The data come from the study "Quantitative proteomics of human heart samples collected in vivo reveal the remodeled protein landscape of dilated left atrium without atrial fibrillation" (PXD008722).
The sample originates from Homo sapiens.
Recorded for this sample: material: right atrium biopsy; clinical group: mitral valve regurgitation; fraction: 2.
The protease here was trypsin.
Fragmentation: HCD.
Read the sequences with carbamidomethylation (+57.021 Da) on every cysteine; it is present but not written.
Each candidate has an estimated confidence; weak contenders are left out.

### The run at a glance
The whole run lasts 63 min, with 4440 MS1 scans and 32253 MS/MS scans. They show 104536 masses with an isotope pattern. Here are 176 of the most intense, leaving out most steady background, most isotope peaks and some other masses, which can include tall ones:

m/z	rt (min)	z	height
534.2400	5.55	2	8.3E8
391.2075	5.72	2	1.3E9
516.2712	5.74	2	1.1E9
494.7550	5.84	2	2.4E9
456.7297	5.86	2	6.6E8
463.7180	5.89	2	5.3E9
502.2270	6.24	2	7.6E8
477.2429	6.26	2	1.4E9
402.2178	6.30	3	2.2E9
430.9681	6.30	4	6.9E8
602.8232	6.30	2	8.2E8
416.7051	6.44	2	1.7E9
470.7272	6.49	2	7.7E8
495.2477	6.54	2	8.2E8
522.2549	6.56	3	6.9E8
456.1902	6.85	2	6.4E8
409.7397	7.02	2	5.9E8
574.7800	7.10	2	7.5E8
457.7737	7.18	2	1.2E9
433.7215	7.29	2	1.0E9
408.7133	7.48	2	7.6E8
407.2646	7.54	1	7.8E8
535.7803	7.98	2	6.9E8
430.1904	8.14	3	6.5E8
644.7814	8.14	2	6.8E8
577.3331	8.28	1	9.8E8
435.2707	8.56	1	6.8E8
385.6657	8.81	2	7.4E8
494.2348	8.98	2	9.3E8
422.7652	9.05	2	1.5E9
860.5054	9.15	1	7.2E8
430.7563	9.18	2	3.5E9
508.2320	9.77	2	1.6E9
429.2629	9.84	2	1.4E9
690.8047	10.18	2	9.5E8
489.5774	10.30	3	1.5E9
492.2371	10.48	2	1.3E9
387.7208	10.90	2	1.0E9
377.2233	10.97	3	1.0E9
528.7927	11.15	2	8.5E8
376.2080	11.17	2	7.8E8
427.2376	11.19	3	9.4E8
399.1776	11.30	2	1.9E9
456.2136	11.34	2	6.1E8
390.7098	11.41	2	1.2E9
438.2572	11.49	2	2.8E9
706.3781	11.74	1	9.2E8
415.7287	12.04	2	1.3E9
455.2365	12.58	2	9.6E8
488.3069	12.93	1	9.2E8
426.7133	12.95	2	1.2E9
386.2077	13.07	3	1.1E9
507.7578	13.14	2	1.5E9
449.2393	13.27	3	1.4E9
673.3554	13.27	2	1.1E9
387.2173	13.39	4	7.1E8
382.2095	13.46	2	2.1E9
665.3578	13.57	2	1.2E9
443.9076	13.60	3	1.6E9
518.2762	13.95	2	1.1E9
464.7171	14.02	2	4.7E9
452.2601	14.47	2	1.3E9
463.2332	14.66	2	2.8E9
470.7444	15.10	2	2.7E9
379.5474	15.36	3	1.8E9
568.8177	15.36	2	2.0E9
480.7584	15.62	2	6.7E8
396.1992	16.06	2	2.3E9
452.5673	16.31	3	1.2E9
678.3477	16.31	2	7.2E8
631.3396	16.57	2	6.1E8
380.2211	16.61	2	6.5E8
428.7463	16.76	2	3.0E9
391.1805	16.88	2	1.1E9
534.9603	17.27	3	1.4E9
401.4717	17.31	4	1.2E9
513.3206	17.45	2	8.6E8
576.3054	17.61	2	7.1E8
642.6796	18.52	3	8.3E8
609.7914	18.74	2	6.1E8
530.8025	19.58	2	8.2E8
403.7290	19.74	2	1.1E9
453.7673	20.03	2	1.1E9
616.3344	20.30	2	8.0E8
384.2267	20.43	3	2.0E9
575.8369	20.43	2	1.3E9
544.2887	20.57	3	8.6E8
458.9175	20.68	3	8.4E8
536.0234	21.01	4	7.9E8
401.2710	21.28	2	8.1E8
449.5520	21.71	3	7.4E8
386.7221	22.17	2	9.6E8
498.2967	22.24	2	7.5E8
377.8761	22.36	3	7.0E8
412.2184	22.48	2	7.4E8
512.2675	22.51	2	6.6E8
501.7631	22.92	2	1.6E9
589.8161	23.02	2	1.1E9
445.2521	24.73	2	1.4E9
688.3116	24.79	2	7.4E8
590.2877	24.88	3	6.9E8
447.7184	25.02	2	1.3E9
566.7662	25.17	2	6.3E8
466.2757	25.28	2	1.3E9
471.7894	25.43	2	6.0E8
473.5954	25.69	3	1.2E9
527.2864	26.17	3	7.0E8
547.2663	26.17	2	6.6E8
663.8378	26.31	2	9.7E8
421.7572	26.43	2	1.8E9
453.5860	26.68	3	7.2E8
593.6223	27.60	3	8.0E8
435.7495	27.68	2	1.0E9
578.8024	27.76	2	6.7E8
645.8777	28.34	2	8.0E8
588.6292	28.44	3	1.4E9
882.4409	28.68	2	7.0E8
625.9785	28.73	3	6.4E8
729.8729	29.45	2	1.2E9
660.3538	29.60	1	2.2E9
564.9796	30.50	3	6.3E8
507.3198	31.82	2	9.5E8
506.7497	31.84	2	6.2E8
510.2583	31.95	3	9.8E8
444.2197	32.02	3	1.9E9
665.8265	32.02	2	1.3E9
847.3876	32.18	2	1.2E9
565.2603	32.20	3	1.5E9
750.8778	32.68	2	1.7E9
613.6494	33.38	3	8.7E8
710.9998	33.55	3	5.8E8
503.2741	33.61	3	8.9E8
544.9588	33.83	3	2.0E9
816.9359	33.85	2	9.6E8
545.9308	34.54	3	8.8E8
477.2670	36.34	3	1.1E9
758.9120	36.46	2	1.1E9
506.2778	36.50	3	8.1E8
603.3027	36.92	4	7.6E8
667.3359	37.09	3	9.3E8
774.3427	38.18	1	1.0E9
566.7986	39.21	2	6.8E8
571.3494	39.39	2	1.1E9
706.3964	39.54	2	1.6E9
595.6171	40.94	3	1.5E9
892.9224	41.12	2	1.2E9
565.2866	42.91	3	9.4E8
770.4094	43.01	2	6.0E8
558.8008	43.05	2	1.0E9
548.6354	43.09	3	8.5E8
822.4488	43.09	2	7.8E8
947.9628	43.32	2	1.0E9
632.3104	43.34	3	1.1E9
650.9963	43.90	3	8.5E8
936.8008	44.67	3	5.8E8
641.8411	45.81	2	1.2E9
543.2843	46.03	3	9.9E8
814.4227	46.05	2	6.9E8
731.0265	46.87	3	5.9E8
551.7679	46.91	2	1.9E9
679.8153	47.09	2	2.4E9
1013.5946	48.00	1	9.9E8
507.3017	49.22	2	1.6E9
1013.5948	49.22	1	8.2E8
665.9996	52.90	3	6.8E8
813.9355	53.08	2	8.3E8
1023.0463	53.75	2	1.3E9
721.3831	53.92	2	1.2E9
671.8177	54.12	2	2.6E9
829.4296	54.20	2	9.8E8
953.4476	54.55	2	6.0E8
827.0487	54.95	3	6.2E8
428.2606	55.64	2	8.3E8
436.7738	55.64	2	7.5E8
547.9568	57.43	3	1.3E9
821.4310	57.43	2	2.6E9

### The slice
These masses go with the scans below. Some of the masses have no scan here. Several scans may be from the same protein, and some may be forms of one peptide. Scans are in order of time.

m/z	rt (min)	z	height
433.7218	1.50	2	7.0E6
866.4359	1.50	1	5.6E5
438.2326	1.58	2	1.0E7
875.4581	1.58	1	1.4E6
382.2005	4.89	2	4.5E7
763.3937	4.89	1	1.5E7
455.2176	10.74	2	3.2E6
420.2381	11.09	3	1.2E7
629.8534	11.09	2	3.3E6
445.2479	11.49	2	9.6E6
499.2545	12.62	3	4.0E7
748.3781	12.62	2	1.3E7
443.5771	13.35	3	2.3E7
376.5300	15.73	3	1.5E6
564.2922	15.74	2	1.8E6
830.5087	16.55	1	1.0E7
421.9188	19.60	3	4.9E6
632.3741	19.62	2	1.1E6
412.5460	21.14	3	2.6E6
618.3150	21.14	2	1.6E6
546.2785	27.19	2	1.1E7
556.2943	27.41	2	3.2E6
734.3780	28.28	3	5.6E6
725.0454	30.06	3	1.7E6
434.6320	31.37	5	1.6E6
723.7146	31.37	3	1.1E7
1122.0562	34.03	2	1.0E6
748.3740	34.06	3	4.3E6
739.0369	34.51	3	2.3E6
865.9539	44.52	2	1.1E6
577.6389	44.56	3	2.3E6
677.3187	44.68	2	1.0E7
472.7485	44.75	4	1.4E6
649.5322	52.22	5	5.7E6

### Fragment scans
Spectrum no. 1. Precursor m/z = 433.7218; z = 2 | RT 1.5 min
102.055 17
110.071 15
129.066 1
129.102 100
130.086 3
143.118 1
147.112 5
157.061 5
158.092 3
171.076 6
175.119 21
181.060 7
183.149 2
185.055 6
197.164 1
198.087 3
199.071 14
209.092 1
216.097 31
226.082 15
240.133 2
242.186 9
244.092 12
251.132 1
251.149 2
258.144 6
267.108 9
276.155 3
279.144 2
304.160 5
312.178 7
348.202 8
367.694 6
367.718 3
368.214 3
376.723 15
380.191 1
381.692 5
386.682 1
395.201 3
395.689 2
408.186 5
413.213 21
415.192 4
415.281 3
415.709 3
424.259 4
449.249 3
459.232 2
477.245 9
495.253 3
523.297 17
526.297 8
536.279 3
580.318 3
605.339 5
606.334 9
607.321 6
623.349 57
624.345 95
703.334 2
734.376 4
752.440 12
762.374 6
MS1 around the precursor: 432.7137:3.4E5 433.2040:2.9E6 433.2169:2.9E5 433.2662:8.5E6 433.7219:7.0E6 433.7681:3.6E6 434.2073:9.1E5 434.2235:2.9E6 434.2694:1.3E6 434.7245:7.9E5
Ion assignments:
mz,ion
129.102,y1-18
623.349,y5
216.097,a2
413.213,y3
102.055,imm(E)
110.071,imm(H)
226.082,b2-18
244.092,b2
477.245,int(EPLH)
348.202,int(PLH)
526.297,y4
312.178,y5^2
258.144,y2-18
367.694,y6-18^2
147.112,y1
605.339,y5-18
734.376,y6-18
276.155,y2
130.086,y1-17
395.201,y3-18
380.191,int(LHE)
Likeliest peptide: NEPLHEK
Confidence: 95%
From: Leiomodin-1 (LMOD1, P29536)

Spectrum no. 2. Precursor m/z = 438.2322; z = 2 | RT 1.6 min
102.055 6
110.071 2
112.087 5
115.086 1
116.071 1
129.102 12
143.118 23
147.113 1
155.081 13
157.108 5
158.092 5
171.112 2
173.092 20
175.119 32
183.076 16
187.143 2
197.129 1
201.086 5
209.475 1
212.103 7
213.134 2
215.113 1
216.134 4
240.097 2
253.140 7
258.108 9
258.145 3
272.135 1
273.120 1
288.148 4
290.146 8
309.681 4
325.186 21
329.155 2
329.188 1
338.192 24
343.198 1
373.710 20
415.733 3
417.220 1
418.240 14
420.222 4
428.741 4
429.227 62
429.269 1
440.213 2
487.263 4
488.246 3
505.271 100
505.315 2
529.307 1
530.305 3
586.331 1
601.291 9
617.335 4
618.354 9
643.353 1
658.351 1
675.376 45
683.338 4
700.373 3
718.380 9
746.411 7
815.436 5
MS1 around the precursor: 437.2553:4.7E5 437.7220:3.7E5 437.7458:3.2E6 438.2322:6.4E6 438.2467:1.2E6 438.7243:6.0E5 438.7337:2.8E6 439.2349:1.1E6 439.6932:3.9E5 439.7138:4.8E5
Ion assignments:
mz,ion
505.271,y4
429.227,prec-18^2
675.376,y6
175.119,y1
338.192,y6^2
143.118,int(GI-28)
373.710,y7^2
173.092,a2
183.076,b2-18
418.240,y3
258.108,b3
618.354,y5
290.146,y2
253.140,y4^2
746.411,y7
102.055,a1
158.092,y1-17
201.086,b2
112.087,imm(R-17)
157.108,y1-18
216.134,int(SK)
309.681,y5^2
683.338,b7-18
487.263,y4-18
488.246,y4-17
258.145,int(GIS)
171.112,int(GI)
240.097,b3-18
440.213,b5-18
658.351,y6-17
272.135,y2-18
273.120,y2-17
329.188,y6-18^2
Likeliest peptide: EAGISKDR
Confidence: 99%
From: Transaldolase (TALDO1, P37837)
Likely co-fragmented peptide: RTSLAGGGR, charge 2, m/z 437.75; its peaks: y5 417.220, b5 529.307, y6 530.305, b6 586.331, y7 617.335, b7 643.353, b8 700.373, y8 718.380

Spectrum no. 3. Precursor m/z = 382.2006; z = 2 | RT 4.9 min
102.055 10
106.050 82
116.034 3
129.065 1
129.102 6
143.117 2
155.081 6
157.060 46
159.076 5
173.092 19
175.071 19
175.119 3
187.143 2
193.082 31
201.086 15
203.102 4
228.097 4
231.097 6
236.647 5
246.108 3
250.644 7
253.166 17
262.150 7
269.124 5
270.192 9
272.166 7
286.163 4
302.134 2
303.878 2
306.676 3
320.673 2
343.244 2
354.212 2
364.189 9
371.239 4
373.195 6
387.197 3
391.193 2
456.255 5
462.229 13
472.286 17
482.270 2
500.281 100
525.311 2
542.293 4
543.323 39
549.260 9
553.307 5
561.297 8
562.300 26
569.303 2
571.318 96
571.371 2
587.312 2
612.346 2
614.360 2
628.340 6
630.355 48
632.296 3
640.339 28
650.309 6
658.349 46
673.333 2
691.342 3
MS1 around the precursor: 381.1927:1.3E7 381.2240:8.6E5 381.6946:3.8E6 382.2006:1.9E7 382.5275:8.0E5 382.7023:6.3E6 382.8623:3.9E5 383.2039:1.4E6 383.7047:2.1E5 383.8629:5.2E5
Ion assignments:
mz,ion
500.281,b4
571.318,b5
106.050,y1
630.355,a6
658.349,b6
543.323,a5
193.082,y2
640.339,b6-18
175.071,y2-18
173.092,int(EA-28)
253.166,b2-17
472.286,a4
201.086,int(EA)
102.055,imm(E)
270.192,b2
250.644,b4^2
373.195,prec-18^2
650.309,y6
231.097,int(TE)
159.076,int(AS)
553.307,b5-18
286.163,b5^2
371.239,b3
203.102,int(TE-28)
632.296,y6-18
246.108,y3-18
387.197,int(RTE)
354.212,b3-17
482.270,b4-18
320.673,b6-18^2
343.244,a3
302.134,int(TEA)
Likeliest peptide: LRTEASS
Confidence: 99%
From: Hexokinase-1 (HK1, P19367)

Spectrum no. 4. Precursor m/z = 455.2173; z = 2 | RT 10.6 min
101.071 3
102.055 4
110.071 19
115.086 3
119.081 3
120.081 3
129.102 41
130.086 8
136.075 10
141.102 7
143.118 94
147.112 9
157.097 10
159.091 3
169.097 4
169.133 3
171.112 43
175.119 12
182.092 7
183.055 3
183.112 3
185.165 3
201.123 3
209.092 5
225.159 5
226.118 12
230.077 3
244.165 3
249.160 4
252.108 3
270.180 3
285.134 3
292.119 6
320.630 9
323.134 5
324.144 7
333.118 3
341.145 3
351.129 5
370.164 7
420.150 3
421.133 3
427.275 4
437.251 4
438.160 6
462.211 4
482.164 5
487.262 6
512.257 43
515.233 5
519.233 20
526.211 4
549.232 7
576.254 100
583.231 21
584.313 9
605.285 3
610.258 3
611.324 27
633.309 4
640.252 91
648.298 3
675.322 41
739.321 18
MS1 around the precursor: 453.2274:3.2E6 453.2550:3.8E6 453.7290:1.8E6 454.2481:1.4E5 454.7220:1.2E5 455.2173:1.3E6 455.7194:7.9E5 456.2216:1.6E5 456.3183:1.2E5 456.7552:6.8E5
Ion assignments:
mz,ion
576.254,y6-64
143.118,a2
640.252,y6
171.112,b2
675.322,y7-64
583.231,y5
519.233,y5-64
739.321,y7
175.119,y1
320.630,y6^2
370.164,y7^2
292.119,y5^2
526.211,y4
462.211,y4-64
270.180,b3
Likeliest peptide: GIVGGGM(+15.99)M(+15.99)R
Confidence: 99%
From: Ras GTPase-activating protein-binding protein 2 (G3BP2, Q9UN86)

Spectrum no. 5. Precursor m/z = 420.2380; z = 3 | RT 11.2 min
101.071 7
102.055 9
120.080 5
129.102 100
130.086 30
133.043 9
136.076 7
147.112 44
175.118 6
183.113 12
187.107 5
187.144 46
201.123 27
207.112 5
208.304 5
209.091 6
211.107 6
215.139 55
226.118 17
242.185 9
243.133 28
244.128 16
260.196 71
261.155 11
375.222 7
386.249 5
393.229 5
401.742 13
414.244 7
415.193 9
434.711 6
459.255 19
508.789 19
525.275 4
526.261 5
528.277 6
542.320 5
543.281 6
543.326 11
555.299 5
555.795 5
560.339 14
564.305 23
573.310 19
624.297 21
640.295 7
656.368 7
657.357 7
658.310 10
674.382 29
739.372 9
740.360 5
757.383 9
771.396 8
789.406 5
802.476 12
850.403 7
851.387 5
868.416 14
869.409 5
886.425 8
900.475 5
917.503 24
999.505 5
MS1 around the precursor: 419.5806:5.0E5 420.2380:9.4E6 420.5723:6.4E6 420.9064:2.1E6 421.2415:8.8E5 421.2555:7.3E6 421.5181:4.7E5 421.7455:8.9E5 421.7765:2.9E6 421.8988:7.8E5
Ion assignments:
mz,ion
129.102,y1-18
260.196,y2
215.139,a2
147.112,y1
130.086,y1-17
674.382,y6
243.133,b2
917.503,y8
564.305,y10-18^2
508.789,y9^2
459.255,y8^2
573.310,y10^2
244.128,int(DK)
560.339,y5
401.742,y7^2
802.476,y7
102.055,imm(E)
415.193,int(DKNG)
242.185,y2-18
657.357,y6-17
656.368,y6-18
375.222,y3
999.505,b9
900.475,y8-17
393.229,y7-17^2
Likeliest peptide: IEVDKNGKDLK
Confidence: 99%
From: Versican core protein (VCAN, P13611)

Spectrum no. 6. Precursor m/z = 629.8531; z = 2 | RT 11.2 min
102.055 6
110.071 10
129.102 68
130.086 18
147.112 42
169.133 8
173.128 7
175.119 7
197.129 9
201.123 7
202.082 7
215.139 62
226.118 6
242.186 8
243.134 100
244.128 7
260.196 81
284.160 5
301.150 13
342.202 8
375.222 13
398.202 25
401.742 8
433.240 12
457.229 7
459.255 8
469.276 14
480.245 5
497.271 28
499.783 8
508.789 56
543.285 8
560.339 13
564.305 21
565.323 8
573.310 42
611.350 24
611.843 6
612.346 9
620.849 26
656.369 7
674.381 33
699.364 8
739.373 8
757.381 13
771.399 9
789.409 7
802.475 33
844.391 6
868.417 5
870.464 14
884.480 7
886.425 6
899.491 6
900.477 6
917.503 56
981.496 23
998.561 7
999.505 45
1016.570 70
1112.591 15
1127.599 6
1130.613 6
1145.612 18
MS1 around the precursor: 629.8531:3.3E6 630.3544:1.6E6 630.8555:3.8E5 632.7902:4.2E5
The same neutral mass as scan 5, in a different charge state and at about the same time. Shared peaks include scan 5's y5, y6, y7, y7^2, y8, y8^2, y9^2 and y10^2.
Ion assignments:
mz,ion
243.134,b2
260.196,y2
1016.570,y9
129.102,y1-18
215.139,a2
917.503,y8
508.789,y9^2
999.505,b9
147.112,y1
573.310,y10^2
802.475,y7
674.381,y6
620.849,prec-18^2
981.496,b9-18
564.305,y10-18^2
1145.612,y10
130.086,y1-17
1112.591,b10
375.222,y3
301.150,int(GKD)
560.339,y5
242.186,y2-18
459.255,y8^2
699.364,b6
401.742,y7^2
342.202,b3
499.783,y9-18^2
457.229,b4
656.369,y6-18
998.561,y9-18
884.480,b8
244.128,int(DK)
1127.599,y10-18
899.491,y8-18
900.477,y8-17
102.055,imm(E)
284.160,b5-18^2
Likeliest peptide: IEVDKNGKDLK
Confidence: 99%
From: Versican core protein (VCAN, P13611)

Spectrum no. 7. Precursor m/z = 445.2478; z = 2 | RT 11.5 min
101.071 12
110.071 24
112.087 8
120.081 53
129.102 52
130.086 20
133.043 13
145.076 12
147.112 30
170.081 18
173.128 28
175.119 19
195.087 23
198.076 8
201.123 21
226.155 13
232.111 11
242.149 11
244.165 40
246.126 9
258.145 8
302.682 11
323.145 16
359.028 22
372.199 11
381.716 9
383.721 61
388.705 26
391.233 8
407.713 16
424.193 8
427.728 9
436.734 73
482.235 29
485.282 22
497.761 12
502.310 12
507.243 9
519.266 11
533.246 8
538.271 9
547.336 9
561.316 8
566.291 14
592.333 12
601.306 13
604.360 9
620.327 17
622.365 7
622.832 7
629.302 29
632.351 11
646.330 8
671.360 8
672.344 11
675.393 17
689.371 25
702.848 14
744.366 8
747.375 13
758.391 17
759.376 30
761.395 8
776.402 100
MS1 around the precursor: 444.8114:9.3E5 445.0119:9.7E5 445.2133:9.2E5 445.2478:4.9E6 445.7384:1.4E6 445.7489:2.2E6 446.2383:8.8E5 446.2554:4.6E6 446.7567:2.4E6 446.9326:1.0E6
Ion assignments:
mz,ion
436.734,prec-17^2
173.128,a2
689.371,y6
201.123,b2
175.119,y1
672.344,y6-17
632.351,y5
258.145,b3
561.316,y4
112.087,imm(R-17)
Likeliest peptide: SLGAPVW(+3.99)R
Confidence: 55%
Next best: none of these [45%]
From: Rab11 family-interacting protein 1 (RAB11FIP1, Q6WKZ4), if the peptide is right

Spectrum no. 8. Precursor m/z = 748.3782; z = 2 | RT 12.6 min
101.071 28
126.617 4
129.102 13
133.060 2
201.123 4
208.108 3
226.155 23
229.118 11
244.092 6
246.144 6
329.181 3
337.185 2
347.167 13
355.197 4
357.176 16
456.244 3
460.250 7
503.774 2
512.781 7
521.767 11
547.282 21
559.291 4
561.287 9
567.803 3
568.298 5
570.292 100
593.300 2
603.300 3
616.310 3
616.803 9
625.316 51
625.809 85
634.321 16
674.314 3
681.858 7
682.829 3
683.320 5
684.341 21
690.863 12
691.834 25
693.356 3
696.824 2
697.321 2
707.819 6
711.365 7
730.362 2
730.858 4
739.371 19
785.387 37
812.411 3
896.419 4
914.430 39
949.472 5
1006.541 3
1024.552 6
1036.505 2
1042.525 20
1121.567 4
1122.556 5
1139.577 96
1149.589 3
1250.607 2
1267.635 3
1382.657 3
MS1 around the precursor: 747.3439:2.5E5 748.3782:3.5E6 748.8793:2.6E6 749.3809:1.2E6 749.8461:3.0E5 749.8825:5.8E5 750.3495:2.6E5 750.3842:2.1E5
Ion assignments:
mz,ion
570.292,y10^2
1139.577,y10
625.809,y11-17^2
625.316,y11-18^2
914.430,y8
785.387,y7
101.071,imm(Q)
691.834,y12^2
226.155,int(PK)
547.282,y5
684.341,y6
1042.525,y9
739.371,prec-18^2
634.321,y11^2
357.176,b3
347.167,y3
229.118,b2
521.767,y9^2
561.287,y10-18^2
711.365,b6
681.858,b12^2
460.250,y4
244.092,int(DQ)
949.472,b8
1122.556,y10-17
683.320,y12-17^2
1121.567,y10-18
896.419,y8-18
355.197,int(PKE)
201.123,a2
682.829,y12-18^2
812.411,b7
1267.635,y11
1382.657,y12
693.356,b6-18
1149.589,b10
329.181,a3
456.244,int(PKET)
337.185,int(PKE-18)
1250.607,y11-17
593.300,int(PKETH)
1036.505,b9
Likeliest peptide: IDQPKETHSIGRD
Confidence: 99%
From: Ester hydrolase C11orf54 (C11orf54, Q9H0W9)

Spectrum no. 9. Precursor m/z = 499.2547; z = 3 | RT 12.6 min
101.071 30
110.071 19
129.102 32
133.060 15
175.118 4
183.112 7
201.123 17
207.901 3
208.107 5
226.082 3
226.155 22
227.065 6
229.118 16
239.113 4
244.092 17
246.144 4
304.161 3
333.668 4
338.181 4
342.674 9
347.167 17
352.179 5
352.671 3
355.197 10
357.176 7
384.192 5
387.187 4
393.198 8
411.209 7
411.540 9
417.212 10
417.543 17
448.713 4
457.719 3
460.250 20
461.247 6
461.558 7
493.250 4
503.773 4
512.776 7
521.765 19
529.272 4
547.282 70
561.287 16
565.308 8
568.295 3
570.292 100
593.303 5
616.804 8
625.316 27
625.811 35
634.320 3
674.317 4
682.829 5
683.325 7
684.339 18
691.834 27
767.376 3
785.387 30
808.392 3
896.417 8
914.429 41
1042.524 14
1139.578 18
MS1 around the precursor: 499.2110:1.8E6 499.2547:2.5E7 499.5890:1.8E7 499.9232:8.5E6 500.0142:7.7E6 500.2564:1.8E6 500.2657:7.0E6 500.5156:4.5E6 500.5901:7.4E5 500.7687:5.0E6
The same neutral mass as scan 8, at another charge and at about the same time. Recurring here: scan 8's y7, y8, y9, y9^2, y10, y10^2, y11^2 and y12^2.
Ion assignments:
mz,ion
570.292,y10^2
547.282,y5
914.429,y8
625.811,y11-17^2
785.387,y7
101.071,imm(Q)
691.834,y12^2
625.316,y11-18^2
226.155,int(PK)
460.250,y4
521.765,y9^2
110.071,imm(H)
684.339,y6
1139.578,y10
347.167,y3
244.092,int(DQ)
201.123,a2
561.287,y10-18^2
229.118,b2
1042.524,y9
355.197,int(PKE)
342.674,y6^2
393.198,y7^2
896.417,y8-18
461.558,y12^3
683.325,y12-17^2
357.176,b3
593.303,int(PKETH)
384.192,y7-18^2
682.829,y12-18^2
239.113,int(TH)
338.181,int(HSI)
529.272,y5-18
448.713,y8-18^2
493.250,prec-18^3
333.668,y6-18^2
767.376,y7-18
634.320,y11^2
457.719,y8^2
Likeliest peptide: IDQPKETHSIGRD
Confidence: 99%
From: Ester hydrolase C11orf54 (C11orf54, Q9H0W9)

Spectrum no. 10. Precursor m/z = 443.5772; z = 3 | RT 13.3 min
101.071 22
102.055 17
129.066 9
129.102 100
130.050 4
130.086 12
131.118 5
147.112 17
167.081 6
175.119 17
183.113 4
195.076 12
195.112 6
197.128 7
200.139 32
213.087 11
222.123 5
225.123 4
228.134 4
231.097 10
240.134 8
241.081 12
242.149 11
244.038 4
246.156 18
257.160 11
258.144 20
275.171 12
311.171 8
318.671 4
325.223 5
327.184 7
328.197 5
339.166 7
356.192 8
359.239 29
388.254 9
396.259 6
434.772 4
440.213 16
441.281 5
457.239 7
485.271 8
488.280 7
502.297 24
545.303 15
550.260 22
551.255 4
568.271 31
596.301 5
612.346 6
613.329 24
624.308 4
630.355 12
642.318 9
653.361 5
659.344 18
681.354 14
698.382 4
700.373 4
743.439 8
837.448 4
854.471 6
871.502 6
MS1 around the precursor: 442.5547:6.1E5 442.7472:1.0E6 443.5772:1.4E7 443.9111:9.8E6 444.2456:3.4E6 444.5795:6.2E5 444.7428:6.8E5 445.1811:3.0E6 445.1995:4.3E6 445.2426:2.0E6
Ion assignments:
mz,ion
129.102,y1-18
568.271,b5-18
613.329,y5-17
502.297,y4
101.071,imm(Q)
258.144,y2-17
147.112,y1
102.055,a1
440.213,b4-18
681.354,b6-18
130.086,y1-17
241.081,b2-18
630.355,y5
275.171,y2
257.160,y2-18
231.097,a2
388.254,y3
485.271,y4-17
743.439,y6
356.192,int(IQN)
457.239,int(EAKQ)
871.502,y7
854.471,y7-17
328.197,int(AKQ)
Likeliest peptide: EEAKQIQNLQK
Confidence: 99%
From: cAMP-dependent protein kinase type I-alpha regulatory subunit (PRKAR1A, P10644)
Likely co-fragmented peptide: AKLQTENGELAR, charge 3, m/z 443.91; its peaks: y1 175.119, b2 200.139, y2 246.156, y3 359.239, b4 441.281, y4 488.280, y5 545.303, y6 659.344

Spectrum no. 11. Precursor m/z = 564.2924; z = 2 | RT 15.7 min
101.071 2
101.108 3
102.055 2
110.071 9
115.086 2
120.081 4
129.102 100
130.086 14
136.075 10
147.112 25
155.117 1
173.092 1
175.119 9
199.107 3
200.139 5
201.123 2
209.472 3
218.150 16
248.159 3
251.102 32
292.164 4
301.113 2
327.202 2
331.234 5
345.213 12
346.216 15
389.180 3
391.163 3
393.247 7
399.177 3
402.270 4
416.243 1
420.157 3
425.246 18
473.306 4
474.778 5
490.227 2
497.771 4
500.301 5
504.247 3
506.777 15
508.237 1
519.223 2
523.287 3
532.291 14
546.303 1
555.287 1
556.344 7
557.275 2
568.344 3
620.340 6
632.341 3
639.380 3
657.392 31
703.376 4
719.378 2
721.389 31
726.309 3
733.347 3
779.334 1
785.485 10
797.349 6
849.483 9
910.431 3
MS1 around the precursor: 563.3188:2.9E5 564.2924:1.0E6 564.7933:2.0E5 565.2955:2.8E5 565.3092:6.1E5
Ion assignments:
mz,ion
129.102,y1-18
251.102,a2
657.392,y7-64
721.389,y7
147.112,y1
425.246,y8^2
218.150,y2
506.777,y9^2
130.086,y1-17
532.291,prec-64^2
136.075,imm(Y)
785.485,y8-64
849.483,y8
393.247,y8-64^2
556.344,y6-64
620.340,y6
797.349,b7
474.778,y9-64^2
331.234,y3
200.139,y2-18
703.376,y7-18
473.306,y5
292.164,int(YK)
497.771,y9-18^2
402.270,y4
726.309,b6
391.163,int(TM(+15.99)AA)
733.347,b7-64
910.431,b8
389.180,b3-18
399.177,b7^2
101.108,imm(K)
201.123,y2-17
327.202,int(AALA)
490.227,b4-18
416.243,y8-18^2
555.287,prec-18^2
508.237,b4
779.334,b7-18
Likeliest peptide: DYKTM(+15.99)AALAK
Confidence: 99%
From: cAMP-dependent protein kinase type I-alpha regulatory subunit (PRKAR1A, P10644)

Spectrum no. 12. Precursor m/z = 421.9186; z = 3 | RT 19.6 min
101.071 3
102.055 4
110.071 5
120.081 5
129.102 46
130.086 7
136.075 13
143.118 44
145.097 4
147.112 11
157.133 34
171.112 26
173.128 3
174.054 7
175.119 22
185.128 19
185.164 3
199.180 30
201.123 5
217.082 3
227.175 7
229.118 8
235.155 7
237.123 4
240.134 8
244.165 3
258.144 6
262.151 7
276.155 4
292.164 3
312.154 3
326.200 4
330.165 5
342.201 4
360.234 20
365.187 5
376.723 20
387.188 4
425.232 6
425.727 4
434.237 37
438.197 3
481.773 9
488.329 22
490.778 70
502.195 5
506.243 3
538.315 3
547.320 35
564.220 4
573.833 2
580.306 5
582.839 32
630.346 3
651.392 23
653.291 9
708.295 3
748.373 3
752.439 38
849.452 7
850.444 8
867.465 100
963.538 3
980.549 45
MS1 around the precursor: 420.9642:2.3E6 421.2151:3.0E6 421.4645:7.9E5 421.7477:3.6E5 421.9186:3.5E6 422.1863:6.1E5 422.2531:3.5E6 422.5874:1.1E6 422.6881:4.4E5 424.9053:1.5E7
Ion assignments:
mz,ion
867.465,y7
490.778,y8^2
980.549,y8
143.118,a2
752.439,y6
434.237,y7^2
547.320,y9^2
157.133,int(AI-28)
582.839,y10^2
199.180,int(II-28)
171.112,b2
651.392,y5
175.119,y1
488.329,y4
360.234,y3
376.723,y6^2
185.128,int(AI)
136.075,imm(Y)
481.773,y8-18^2
229.118,int(ID)
850.444,y7-17
227.175,int(II)
849.452,y7-18
425.232,y7-18^2
201.123,int(ID-28)
330.165,int(IDT)
425.727,y7-17^2
342.201,int(IID)
326.200,y5^2
312.154,int(IDT-18)
538.315,y9-18^2
217.082,int(DT)
292.164,int(YK)
573.833,y10-18^2
Likeliest peptide: VAIIDTYKGKR
Confidence: 99%
From: Platelet glycoprotein 4 (CD36, P16671)

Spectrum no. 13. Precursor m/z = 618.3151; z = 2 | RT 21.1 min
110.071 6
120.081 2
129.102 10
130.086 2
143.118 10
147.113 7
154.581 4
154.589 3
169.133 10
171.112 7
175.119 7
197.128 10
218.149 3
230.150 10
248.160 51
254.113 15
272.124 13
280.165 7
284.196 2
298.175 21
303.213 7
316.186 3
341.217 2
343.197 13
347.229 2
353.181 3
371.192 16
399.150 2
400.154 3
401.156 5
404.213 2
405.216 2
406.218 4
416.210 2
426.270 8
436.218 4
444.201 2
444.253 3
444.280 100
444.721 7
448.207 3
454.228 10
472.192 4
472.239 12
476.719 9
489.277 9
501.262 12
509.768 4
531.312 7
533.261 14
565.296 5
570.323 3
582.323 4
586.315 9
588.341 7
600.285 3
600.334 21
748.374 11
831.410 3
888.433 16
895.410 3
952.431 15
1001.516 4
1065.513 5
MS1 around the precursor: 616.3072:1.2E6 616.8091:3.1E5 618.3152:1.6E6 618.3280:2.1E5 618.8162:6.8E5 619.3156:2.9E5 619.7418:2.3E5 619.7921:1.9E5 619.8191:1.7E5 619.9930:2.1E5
Ion assignments:
mz,ion
888.433,y8-64
952.431,y8
533.261,y9^2
501.262,y9-64^2
748.374,y6
143.118,a2
586.315,prec-64^2
489.277,y4
476.719,y8^2
175.119,y1
171.112,b2
303.213,y2
588.341,y5
444.721,y8-64^2
1065.513,y9
1001.516,y9-64
895.410,y7
831.410,y7-64
448.207,y7^2
416.210,y7-64^2
284.196,b3
341.217,b4
Likeliest peptide: GLLGM(+15.99)CVGEKR
Confidence: 99%
From: Peptidyl-prolyl cis-trans isomerase FKBP9 (FKBP9, O95302)

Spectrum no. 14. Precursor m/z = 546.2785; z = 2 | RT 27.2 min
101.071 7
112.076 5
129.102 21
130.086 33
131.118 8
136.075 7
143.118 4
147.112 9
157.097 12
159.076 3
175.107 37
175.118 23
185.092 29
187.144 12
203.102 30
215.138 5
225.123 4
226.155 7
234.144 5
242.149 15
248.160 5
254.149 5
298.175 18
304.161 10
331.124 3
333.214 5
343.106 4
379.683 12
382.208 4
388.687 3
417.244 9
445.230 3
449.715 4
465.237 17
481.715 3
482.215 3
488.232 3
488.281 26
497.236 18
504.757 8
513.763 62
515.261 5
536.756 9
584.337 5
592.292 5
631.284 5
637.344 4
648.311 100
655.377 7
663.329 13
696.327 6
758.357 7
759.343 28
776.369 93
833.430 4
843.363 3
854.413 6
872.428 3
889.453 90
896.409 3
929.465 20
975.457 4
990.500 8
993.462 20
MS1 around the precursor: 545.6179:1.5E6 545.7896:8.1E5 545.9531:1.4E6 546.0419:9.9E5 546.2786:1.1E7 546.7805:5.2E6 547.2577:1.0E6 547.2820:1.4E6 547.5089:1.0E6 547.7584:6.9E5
Ion assignments:
mz,ion
648.311,y5
776.369,y6
889.453,y7
175.107,a2
203.102,b2
185.092,b2-18
759.343,y6-17
488.281,y4
175.118,y1
298.175,b3-18
242.149,int(LQ)
187.144,int(TL-28)
379.683,y6-18^2
304.161,y2
417.244,y3
990.500,y8
101.071,imm(Q)
758.357,y6-18
631.284,y5-17
215.138,int(TL)
388.687,y6^2
445.230,y7^2
872.428,y7-17
Likeliest peptide: TTLQCALER
Confidence: 99%
From: F-box only protein 40 (FBXO40, Q9UH90)
Likely co-fragmented peptide: KADIGVAM(+15.99)GIAGSDVSK, charge 3, m/z 545.62; its peaks: y1 147.112, y2 234.144, y3 333.214, b6 584.337, y6 592.292, b7 655.377, y7 663.329, y9 833.430

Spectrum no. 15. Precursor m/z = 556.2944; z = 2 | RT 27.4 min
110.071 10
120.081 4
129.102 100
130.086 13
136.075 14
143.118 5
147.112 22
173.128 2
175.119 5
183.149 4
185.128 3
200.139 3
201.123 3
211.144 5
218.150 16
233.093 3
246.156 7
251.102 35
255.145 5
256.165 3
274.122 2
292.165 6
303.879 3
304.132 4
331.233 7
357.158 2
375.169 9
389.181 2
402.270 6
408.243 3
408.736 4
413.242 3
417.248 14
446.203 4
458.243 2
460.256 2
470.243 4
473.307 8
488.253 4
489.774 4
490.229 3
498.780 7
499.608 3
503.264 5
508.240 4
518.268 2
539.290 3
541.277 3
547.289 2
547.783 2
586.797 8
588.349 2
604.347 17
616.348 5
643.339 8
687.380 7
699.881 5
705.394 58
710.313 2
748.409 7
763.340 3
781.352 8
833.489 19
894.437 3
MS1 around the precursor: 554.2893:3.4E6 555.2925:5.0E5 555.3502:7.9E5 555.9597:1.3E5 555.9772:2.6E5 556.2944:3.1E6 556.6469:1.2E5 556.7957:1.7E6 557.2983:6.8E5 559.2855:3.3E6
Relative to scan 11, the neutral mass is about 16.00 Da lighter. The peaks in common include that scan's b4, y1, y2, y3, y4 and y5. Moved by the same mass: scan 11's b6 to 710.313, b7 to 781.352, b8 to 894.437, y6 to 604.347, y7 to 705.394.
Ion assignments:
mz,ion
129.102,y1-18
705.394,y7
251.102,a2
147.112,y1
833.489,y8
604.347,y6
218.150,y2
136.075,imm(Y)
417.248,y8^2
130.086,y1-17
375.169,int(TMAA)
473.307,y5
781.352,b7
687.380,y7-18
498.780,y9^2
331.233,y3
402.270,y4
292.165,int(YK)
508.240,b4
408.736,y8-17^2
304.132,int(TMA)
489.774,y9-18^2
200.139,y2-18
894.437,b8
233.093,int(TM)
201.123,y2-17
185.128,int(AL)
256.165,int(AAL)
490.229,b4-18
763.340,b7-18
408.243,y8-18^2
547.289,prec-18^2
389.181,b3-18
547.783,prec-17^2
274.122,int(MAA)
710.313,b6
Likeliest peptide: DYKTMAALAK
Confidence: 99%
From: cAMP-dependent protein kinase type I-alpha regulatory subunit (PRKAR1A, P10644)

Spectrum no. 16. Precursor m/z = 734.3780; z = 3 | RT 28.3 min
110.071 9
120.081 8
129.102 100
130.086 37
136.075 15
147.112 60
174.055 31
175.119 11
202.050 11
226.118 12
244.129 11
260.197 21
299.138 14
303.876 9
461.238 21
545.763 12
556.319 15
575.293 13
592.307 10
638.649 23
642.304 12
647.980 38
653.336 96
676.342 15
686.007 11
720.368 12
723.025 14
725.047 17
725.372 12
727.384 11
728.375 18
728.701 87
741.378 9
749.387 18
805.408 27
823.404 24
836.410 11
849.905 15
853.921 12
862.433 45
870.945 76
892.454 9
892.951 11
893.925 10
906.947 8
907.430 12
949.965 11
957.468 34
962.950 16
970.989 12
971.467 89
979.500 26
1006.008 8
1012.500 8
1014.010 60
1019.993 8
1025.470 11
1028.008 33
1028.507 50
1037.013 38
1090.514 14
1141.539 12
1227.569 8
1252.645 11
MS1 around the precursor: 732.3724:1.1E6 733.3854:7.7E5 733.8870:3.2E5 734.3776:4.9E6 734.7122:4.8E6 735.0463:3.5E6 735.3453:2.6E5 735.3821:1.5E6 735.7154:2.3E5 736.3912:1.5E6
Ion assignments:
mz,ion
129.102,y1-18
653.336,y16^3
971.467,b16^2
728.701,prec-17^3
147.112,y1
1028.507,y17-17^2
862.433,b15^2
1037.013,y17^2
130.086,y1-17
1028.008,b17^2
805.408,b14^2
979.500,y16^2
823.404,y13^2
461.238,y3-17
260.197,y2
728.375,prec-18^3
962.950,b16-17^2
556.319,b5
853.921,b15-17^2
720.368,y5
970.989,y16-17^2
226.118,b2-18
892.951,y14-17^2
244.129,b2
592.307,y4
741.378,b13^2
892.454,y14-18^2
120.081,imm(F)
Likeliest peptide: KDVGRPQPGRENFQNW(+31.99)LK
Confidence: 40%
Next best: none of these [60%]
From: Transgelin-2 (TAGLN2, P37802), if the peptide is right

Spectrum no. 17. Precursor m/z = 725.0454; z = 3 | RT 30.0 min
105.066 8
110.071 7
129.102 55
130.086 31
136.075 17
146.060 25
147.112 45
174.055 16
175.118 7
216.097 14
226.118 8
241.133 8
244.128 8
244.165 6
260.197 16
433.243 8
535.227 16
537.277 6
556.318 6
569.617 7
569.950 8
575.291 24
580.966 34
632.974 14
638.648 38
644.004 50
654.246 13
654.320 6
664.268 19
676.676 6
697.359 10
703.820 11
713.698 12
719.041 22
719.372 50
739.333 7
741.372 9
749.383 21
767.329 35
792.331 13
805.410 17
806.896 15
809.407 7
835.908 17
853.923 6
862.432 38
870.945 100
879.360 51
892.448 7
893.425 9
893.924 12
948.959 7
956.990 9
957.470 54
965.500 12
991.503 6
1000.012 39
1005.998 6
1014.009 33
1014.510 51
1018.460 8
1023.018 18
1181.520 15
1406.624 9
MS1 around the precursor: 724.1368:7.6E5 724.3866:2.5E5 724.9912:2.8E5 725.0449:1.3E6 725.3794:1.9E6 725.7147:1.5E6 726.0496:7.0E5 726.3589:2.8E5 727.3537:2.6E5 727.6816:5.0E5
Ion assignments:
mz,ion
129.102,y1-18
957.470,b16^2
1014.510,y17-17^2
719.372,prec-17^3
644.004,y16^3
147.112,y1
862.432,b15^2
1014.009,b17^2
130.086,y1-17
719.041,prec-18^3
1023.018,y17^2
805.410,b14^2
260.197,y2
965.500,y16^2
956.990,y16-17^2
433.243,y3-17
244.128,b2
226.118,b2-18
809.407,y13^2
948.959,b16-17^2
556.318,b5
853.923,b15-17^2
Likeliest peptide: KDVGRPQPGRENFQNW(+3.99)LK
Confidence: 40%
Next best: none of these [60%]
From: Transgelin-2 (TAGLN2, P37802), if the peptide is right

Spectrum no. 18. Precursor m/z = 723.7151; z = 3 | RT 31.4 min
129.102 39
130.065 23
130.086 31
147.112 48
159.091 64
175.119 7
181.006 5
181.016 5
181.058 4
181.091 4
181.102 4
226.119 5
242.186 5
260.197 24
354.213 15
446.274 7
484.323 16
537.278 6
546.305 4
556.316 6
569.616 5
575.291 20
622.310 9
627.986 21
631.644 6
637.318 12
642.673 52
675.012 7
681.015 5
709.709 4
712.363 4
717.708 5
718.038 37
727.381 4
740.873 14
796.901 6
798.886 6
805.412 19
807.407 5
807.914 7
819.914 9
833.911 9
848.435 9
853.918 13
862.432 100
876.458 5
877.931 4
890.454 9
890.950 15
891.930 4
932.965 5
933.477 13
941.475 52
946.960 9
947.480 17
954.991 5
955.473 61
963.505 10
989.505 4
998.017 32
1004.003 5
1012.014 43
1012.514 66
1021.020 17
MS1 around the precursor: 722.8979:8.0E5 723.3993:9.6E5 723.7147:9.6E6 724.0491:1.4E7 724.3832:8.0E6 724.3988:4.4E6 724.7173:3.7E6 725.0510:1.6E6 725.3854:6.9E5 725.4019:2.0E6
Ion assignments:
mz,ion
862.432,b15^2
1012.514,y17-17^2
159.091,imm(W)
955.473,b16^2
642.673,y16^3
147.112,y1
1012.014,b17^2
129.102,y1-18
718.038,prec-17^3
130.086,y1-17
260.197,y2
805.412,b14^2
1021.020,y17^2
853.918,b15-17^2
637.318,y10-18^2
963.505,y16^2
946.960,b16-17^2
807.914,y13^2 isotope
446.274,y3
796.901,b14-17^2
556.316,b5
807.407,y13^2
226.119,b2-18
876.458,y14-18^2
681.015,y17^3
954.991,y16-17^2
242.186,y2-18
717.708,prec-18^3
546.305,b10^2
Likeliest peptide: KDVGRPQPGRENFQNWLK
Confidence: 90%
From: Transgelin-2 (TAGLN2, P37802)

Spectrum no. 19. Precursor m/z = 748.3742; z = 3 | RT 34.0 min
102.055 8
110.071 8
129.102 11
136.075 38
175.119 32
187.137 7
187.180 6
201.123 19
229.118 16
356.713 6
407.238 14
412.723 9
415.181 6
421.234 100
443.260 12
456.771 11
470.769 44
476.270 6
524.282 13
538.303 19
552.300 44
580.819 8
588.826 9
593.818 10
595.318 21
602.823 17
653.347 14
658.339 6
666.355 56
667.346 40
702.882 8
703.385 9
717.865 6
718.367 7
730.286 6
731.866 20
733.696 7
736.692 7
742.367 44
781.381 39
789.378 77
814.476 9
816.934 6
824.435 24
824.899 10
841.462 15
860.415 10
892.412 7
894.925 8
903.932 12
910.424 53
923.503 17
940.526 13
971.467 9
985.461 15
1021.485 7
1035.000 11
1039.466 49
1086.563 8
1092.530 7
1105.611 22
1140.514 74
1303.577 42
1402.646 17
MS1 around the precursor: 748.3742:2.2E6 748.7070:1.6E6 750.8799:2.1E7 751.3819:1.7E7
Ion assignments:
mz,ion
421.234,b8^2
789.378,b14^2
1140.514,y10
666.355,y6
910.424,y8
1039.466,y9
470.769,b9^2
742.367,prec-18^3
552.300,b10^2
1303.577,y11
667.346,b12^2
781.381,y7
136.075,imm(Y)
175.119,y1
824.435,b8-17
595.318,y5
731.866,b13^2
201.123,int(IS)
602.823,b11^2
1402.646,y12
923.503,b9-17
229.118,int(EV)
841.462,b8
985.461,b18^2
940.526,b9
524.282,y4
903.932,b17^2
1035.000,b19^2
860.415,b16^2
593.818,b11-18^2
824.899,b15^2
412.723,b8-17^2
102.055,imm(E)
1086.563,b10-17
894.925,b17-18^2
892.412,y8-18
658.339,b12-18^2
356.713,b7^2
Likeliest peptide: RRGAISAEVYTEEDAASYVR
Confidence: 99%
From: cAMP-dependent protein kinase type I-alpha regulatory subunit (PRKAR1A, P10644)

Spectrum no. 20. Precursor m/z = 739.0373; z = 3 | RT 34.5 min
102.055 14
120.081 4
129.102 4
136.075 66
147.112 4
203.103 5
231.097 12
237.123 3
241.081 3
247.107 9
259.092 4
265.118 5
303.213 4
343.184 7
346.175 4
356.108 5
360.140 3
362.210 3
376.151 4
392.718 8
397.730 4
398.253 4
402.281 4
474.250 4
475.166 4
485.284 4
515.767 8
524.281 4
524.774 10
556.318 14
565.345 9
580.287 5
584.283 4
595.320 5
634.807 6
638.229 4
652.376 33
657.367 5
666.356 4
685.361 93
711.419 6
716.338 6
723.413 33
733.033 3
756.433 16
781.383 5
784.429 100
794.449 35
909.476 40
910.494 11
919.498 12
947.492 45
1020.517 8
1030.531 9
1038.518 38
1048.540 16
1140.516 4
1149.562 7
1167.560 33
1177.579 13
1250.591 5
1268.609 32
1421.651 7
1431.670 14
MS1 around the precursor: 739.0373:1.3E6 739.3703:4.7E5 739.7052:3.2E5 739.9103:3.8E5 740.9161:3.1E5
Ion assignments:
mz,ion
784.429,b8
685.361,b7
136.075,imm(Y)
947.492,b9
909.476,y8
1038.518,y9
794.449,y7
723.413,y6
1167.560,y10
652.376,y5
1268.609,y11
1048.540,b10
756.433,a8
102.055,imm(E)
556.318,b6
1431.670,y12
1177.579,b11
919.498,a9
231.097,int(TE)
524.774,b10^2
1030.531,b10-18
247.107,int(YT-18)
565.345,y4
515.767,b10-18^2
392.718,b8^2
1020.517,y9-18
343.184,b7^2
1421.651,b13
634.807,y11^2
716.338,y12^2
265.118,int(YT)
580.287,b11-18^2
657.367,a7
203.103,int(TE-28)
1250.591,y11-18
303.213,y2
402.281,y3
475.166,int(TEED)
259.092,int(EE)
398.253,b4
397.730,y7^2
485.284,b5
474.250,b9^2
129.102,y1-18
584.283,y10^2
147.112,y1
733.033,prec-18^3
237.123,int(YT-28)
360.140,int(TEE)
241.081,int(EE-18)
362.210,y6^2
Likeliest peptide: RGAISAEVYTEEDAASYVRK
Confidence: 99%
From: cAMP-dependent protein kinase type I-alpha regulatory subunit (PRKAR1A, P10644)

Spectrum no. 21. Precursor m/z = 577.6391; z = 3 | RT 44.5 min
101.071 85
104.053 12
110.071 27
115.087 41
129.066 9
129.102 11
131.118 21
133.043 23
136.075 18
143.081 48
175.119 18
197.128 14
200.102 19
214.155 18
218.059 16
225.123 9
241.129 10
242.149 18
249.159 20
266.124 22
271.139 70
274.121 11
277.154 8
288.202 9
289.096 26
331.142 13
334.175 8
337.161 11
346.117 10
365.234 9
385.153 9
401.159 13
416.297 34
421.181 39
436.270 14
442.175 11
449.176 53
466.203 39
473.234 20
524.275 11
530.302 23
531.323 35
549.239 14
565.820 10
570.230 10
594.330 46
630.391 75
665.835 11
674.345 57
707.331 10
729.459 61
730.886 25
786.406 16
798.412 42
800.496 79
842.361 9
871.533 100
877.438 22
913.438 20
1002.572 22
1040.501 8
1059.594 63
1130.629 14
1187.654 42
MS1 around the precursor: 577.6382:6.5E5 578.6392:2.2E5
Ion assignments:
mz,ion
871.533,y8
101.071,imm(Q)
800.496,y7
630.391,y5
271.139,b3
1059.594,y10
729.459,y6
674.345,y13^2
143.081,b2
594.330,y12^2
1187.654,y12
115.087,a2
531.323,y4
416.297,y3
289.096,int(CGA)
730.886,y14^2
133.043,imm(C(cam))
530.302,y10^2
1002.572,y9
200.102,int(AQ)
175.119,y1
214.155,int(QL-28)
242.149,int(QL)
786.406,y15-17^2
218.059,int(CG)
1130.629,y11
436.270,y8^2
331.142,int(LCG)
104.053,imm(M)
274.121,int(LC)
665.835,y13-17^2
565.820,y11^2
346.117,int(CGAG)
365.234,y6^2
842.361,b9-18
129.066,int(GA)
288.202,y2
Likeliest peptide: AAQLCGAGMAAVVDKIR
Confidence: 99%
From: Hexokinase-1 (HK1, P19367)

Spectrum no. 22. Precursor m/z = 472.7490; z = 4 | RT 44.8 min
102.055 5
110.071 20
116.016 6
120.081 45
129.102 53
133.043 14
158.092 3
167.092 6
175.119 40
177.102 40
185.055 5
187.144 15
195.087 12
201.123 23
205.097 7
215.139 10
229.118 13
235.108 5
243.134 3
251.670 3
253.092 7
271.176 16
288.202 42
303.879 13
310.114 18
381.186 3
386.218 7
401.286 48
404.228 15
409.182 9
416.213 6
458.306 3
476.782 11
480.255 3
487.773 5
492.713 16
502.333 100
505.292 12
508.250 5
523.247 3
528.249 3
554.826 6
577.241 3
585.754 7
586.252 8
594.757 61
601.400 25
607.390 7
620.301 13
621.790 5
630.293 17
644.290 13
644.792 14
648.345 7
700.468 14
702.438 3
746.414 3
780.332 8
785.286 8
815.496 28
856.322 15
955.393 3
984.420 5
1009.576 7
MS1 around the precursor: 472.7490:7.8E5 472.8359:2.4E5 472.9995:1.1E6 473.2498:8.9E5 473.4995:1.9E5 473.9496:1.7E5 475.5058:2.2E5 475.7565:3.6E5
Ion assignments:
mz,ion
502.333,y4
594.757,b11^2
401.286,y3
120.081,imm(F)
288.202,y2
177.102,a2
175.119,y1
815.496,y7
601.400,y5
201.123,int(VT)
110.071,imm(H)
310.114,int(GHD)
271.176,y2-17
404.228,b4
187.144,int(TL-28)
700.468,y6
133.043,imm(C(cam))
644.792,b12^2 isotope
620.301,b6
644.290,b12^2
195.087,int(GH)
505.292,y9^2
476.782,y8^2
215.139,int(TL)
409.182,int(VGHD)
780.332,b7
586.252,b11-18^2 isotope
585.754,b11-18^2
1009.576,y9
386.218,b4-18
253.092,int(HD)
205.097,b2
416.213,int(KATD)
554.826,y10^2
167.092,int(GH-28)
158.092,y1-17
251.670,y4^2
Likeliest peptide: GFKATDCVGHDVVTLLR
Confidence: 99%
From: Hexokinase-1 (HK1, P19367)

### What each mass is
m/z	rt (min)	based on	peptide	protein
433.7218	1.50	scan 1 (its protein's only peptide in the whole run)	NEPLHEK	LMOD1 (rests on one peptide)
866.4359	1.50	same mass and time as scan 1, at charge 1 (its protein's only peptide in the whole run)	NEPLHEK	LMOD1 (rests on one peptide)
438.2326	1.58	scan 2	EAGISKDR	TALDO1
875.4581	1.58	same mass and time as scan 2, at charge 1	EAGISKDR	TALDO1
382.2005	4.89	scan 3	LRTEASS	HK1
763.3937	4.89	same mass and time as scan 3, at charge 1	LRTEASS	HK1
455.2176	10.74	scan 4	GIVGGGM(+15.99)M(+15.99)R	G3BP2
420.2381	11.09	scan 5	IEVDKNGKDLK	VCAN
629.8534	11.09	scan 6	IEVDKNGKDLK	VCAN
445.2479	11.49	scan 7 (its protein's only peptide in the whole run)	SLGAPVW(+3.99)R (uncertain)	RAB11FIP1, if the peptide is right (rests on one peptide)
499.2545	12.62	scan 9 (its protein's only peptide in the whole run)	IDQPKETHSIGRD	C11orf54 (rests on one peptide)
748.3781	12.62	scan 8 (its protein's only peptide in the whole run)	IDQPKETHSIGRD	C11orf54 (rests on one peptide)
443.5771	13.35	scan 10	EEAKQIQNLQK	PRKAR1A
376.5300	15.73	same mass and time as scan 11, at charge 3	DYKTM(+15.99)AALAK	PRKAR1A
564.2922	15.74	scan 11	DYKTM(+15.99)AALAK	PRKAR1A
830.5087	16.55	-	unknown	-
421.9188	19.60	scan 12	VAIIDTYKGKR	CD36
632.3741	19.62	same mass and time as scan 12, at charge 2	VAIIDTYKGKR	CD36
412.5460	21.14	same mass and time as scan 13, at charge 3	GLLGM(+15.99)CVGEKR	FKBP9
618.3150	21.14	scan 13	GLLGM(+15.99)CVGEKR	FKBP9
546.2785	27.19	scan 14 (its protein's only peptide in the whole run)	TTLQCALER	FBXO40 (rests on one peptide)
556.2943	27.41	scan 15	DYKTMAALAK	PRKAR1A
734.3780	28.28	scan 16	KDVGRPQPGRENFQNW(+31.99)LK (only a guess)	TAGLN2, if the peptide is right
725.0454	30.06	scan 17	KDVGRPQPGRENFQNW(+3.99)LK (only a guess)	TAGLN2, if the peptide is right
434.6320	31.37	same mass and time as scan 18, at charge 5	KDVGRPQPGRENFQNWLK	TAGLN2
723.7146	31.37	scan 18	KDVGRPQPGRENFQNWLK	TAGLN2
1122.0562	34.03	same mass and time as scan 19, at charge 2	RRGAISAEVYTEEDAASYVR	PRKAR1A
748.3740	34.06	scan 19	RRGAISAEVYTEEDAASYVR	PRKAR1A
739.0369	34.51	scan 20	RGAISAEVYTEEDAASYVRK	PRKAR1A
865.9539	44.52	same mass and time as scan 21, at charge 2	AAQLCGAGMAAVVDKIR	HK1
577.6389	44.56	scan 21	AAQLCGAGMAAVVDKIR	HK1
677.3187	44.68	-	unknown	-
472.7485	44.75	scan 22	GFKATDCVGHDVVTLLR	HK1
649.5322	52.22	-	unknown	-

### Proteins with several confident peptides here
- Scans 3, 21 and 22: 3 peptides of Hexokinase-1 (HK1, P19367). These scans cover residues 622-638, 830-846 and 911-917 of its 917 residues.
- Scans 10, 11, 15, 19 and 20: 4 peptides of cAMP-dependent protein kinase type I-alpha regulatory subunit (PRKAR1A, P10644). These scans cover residues 60-70, 96-116 and 121-130 of its 381 residues.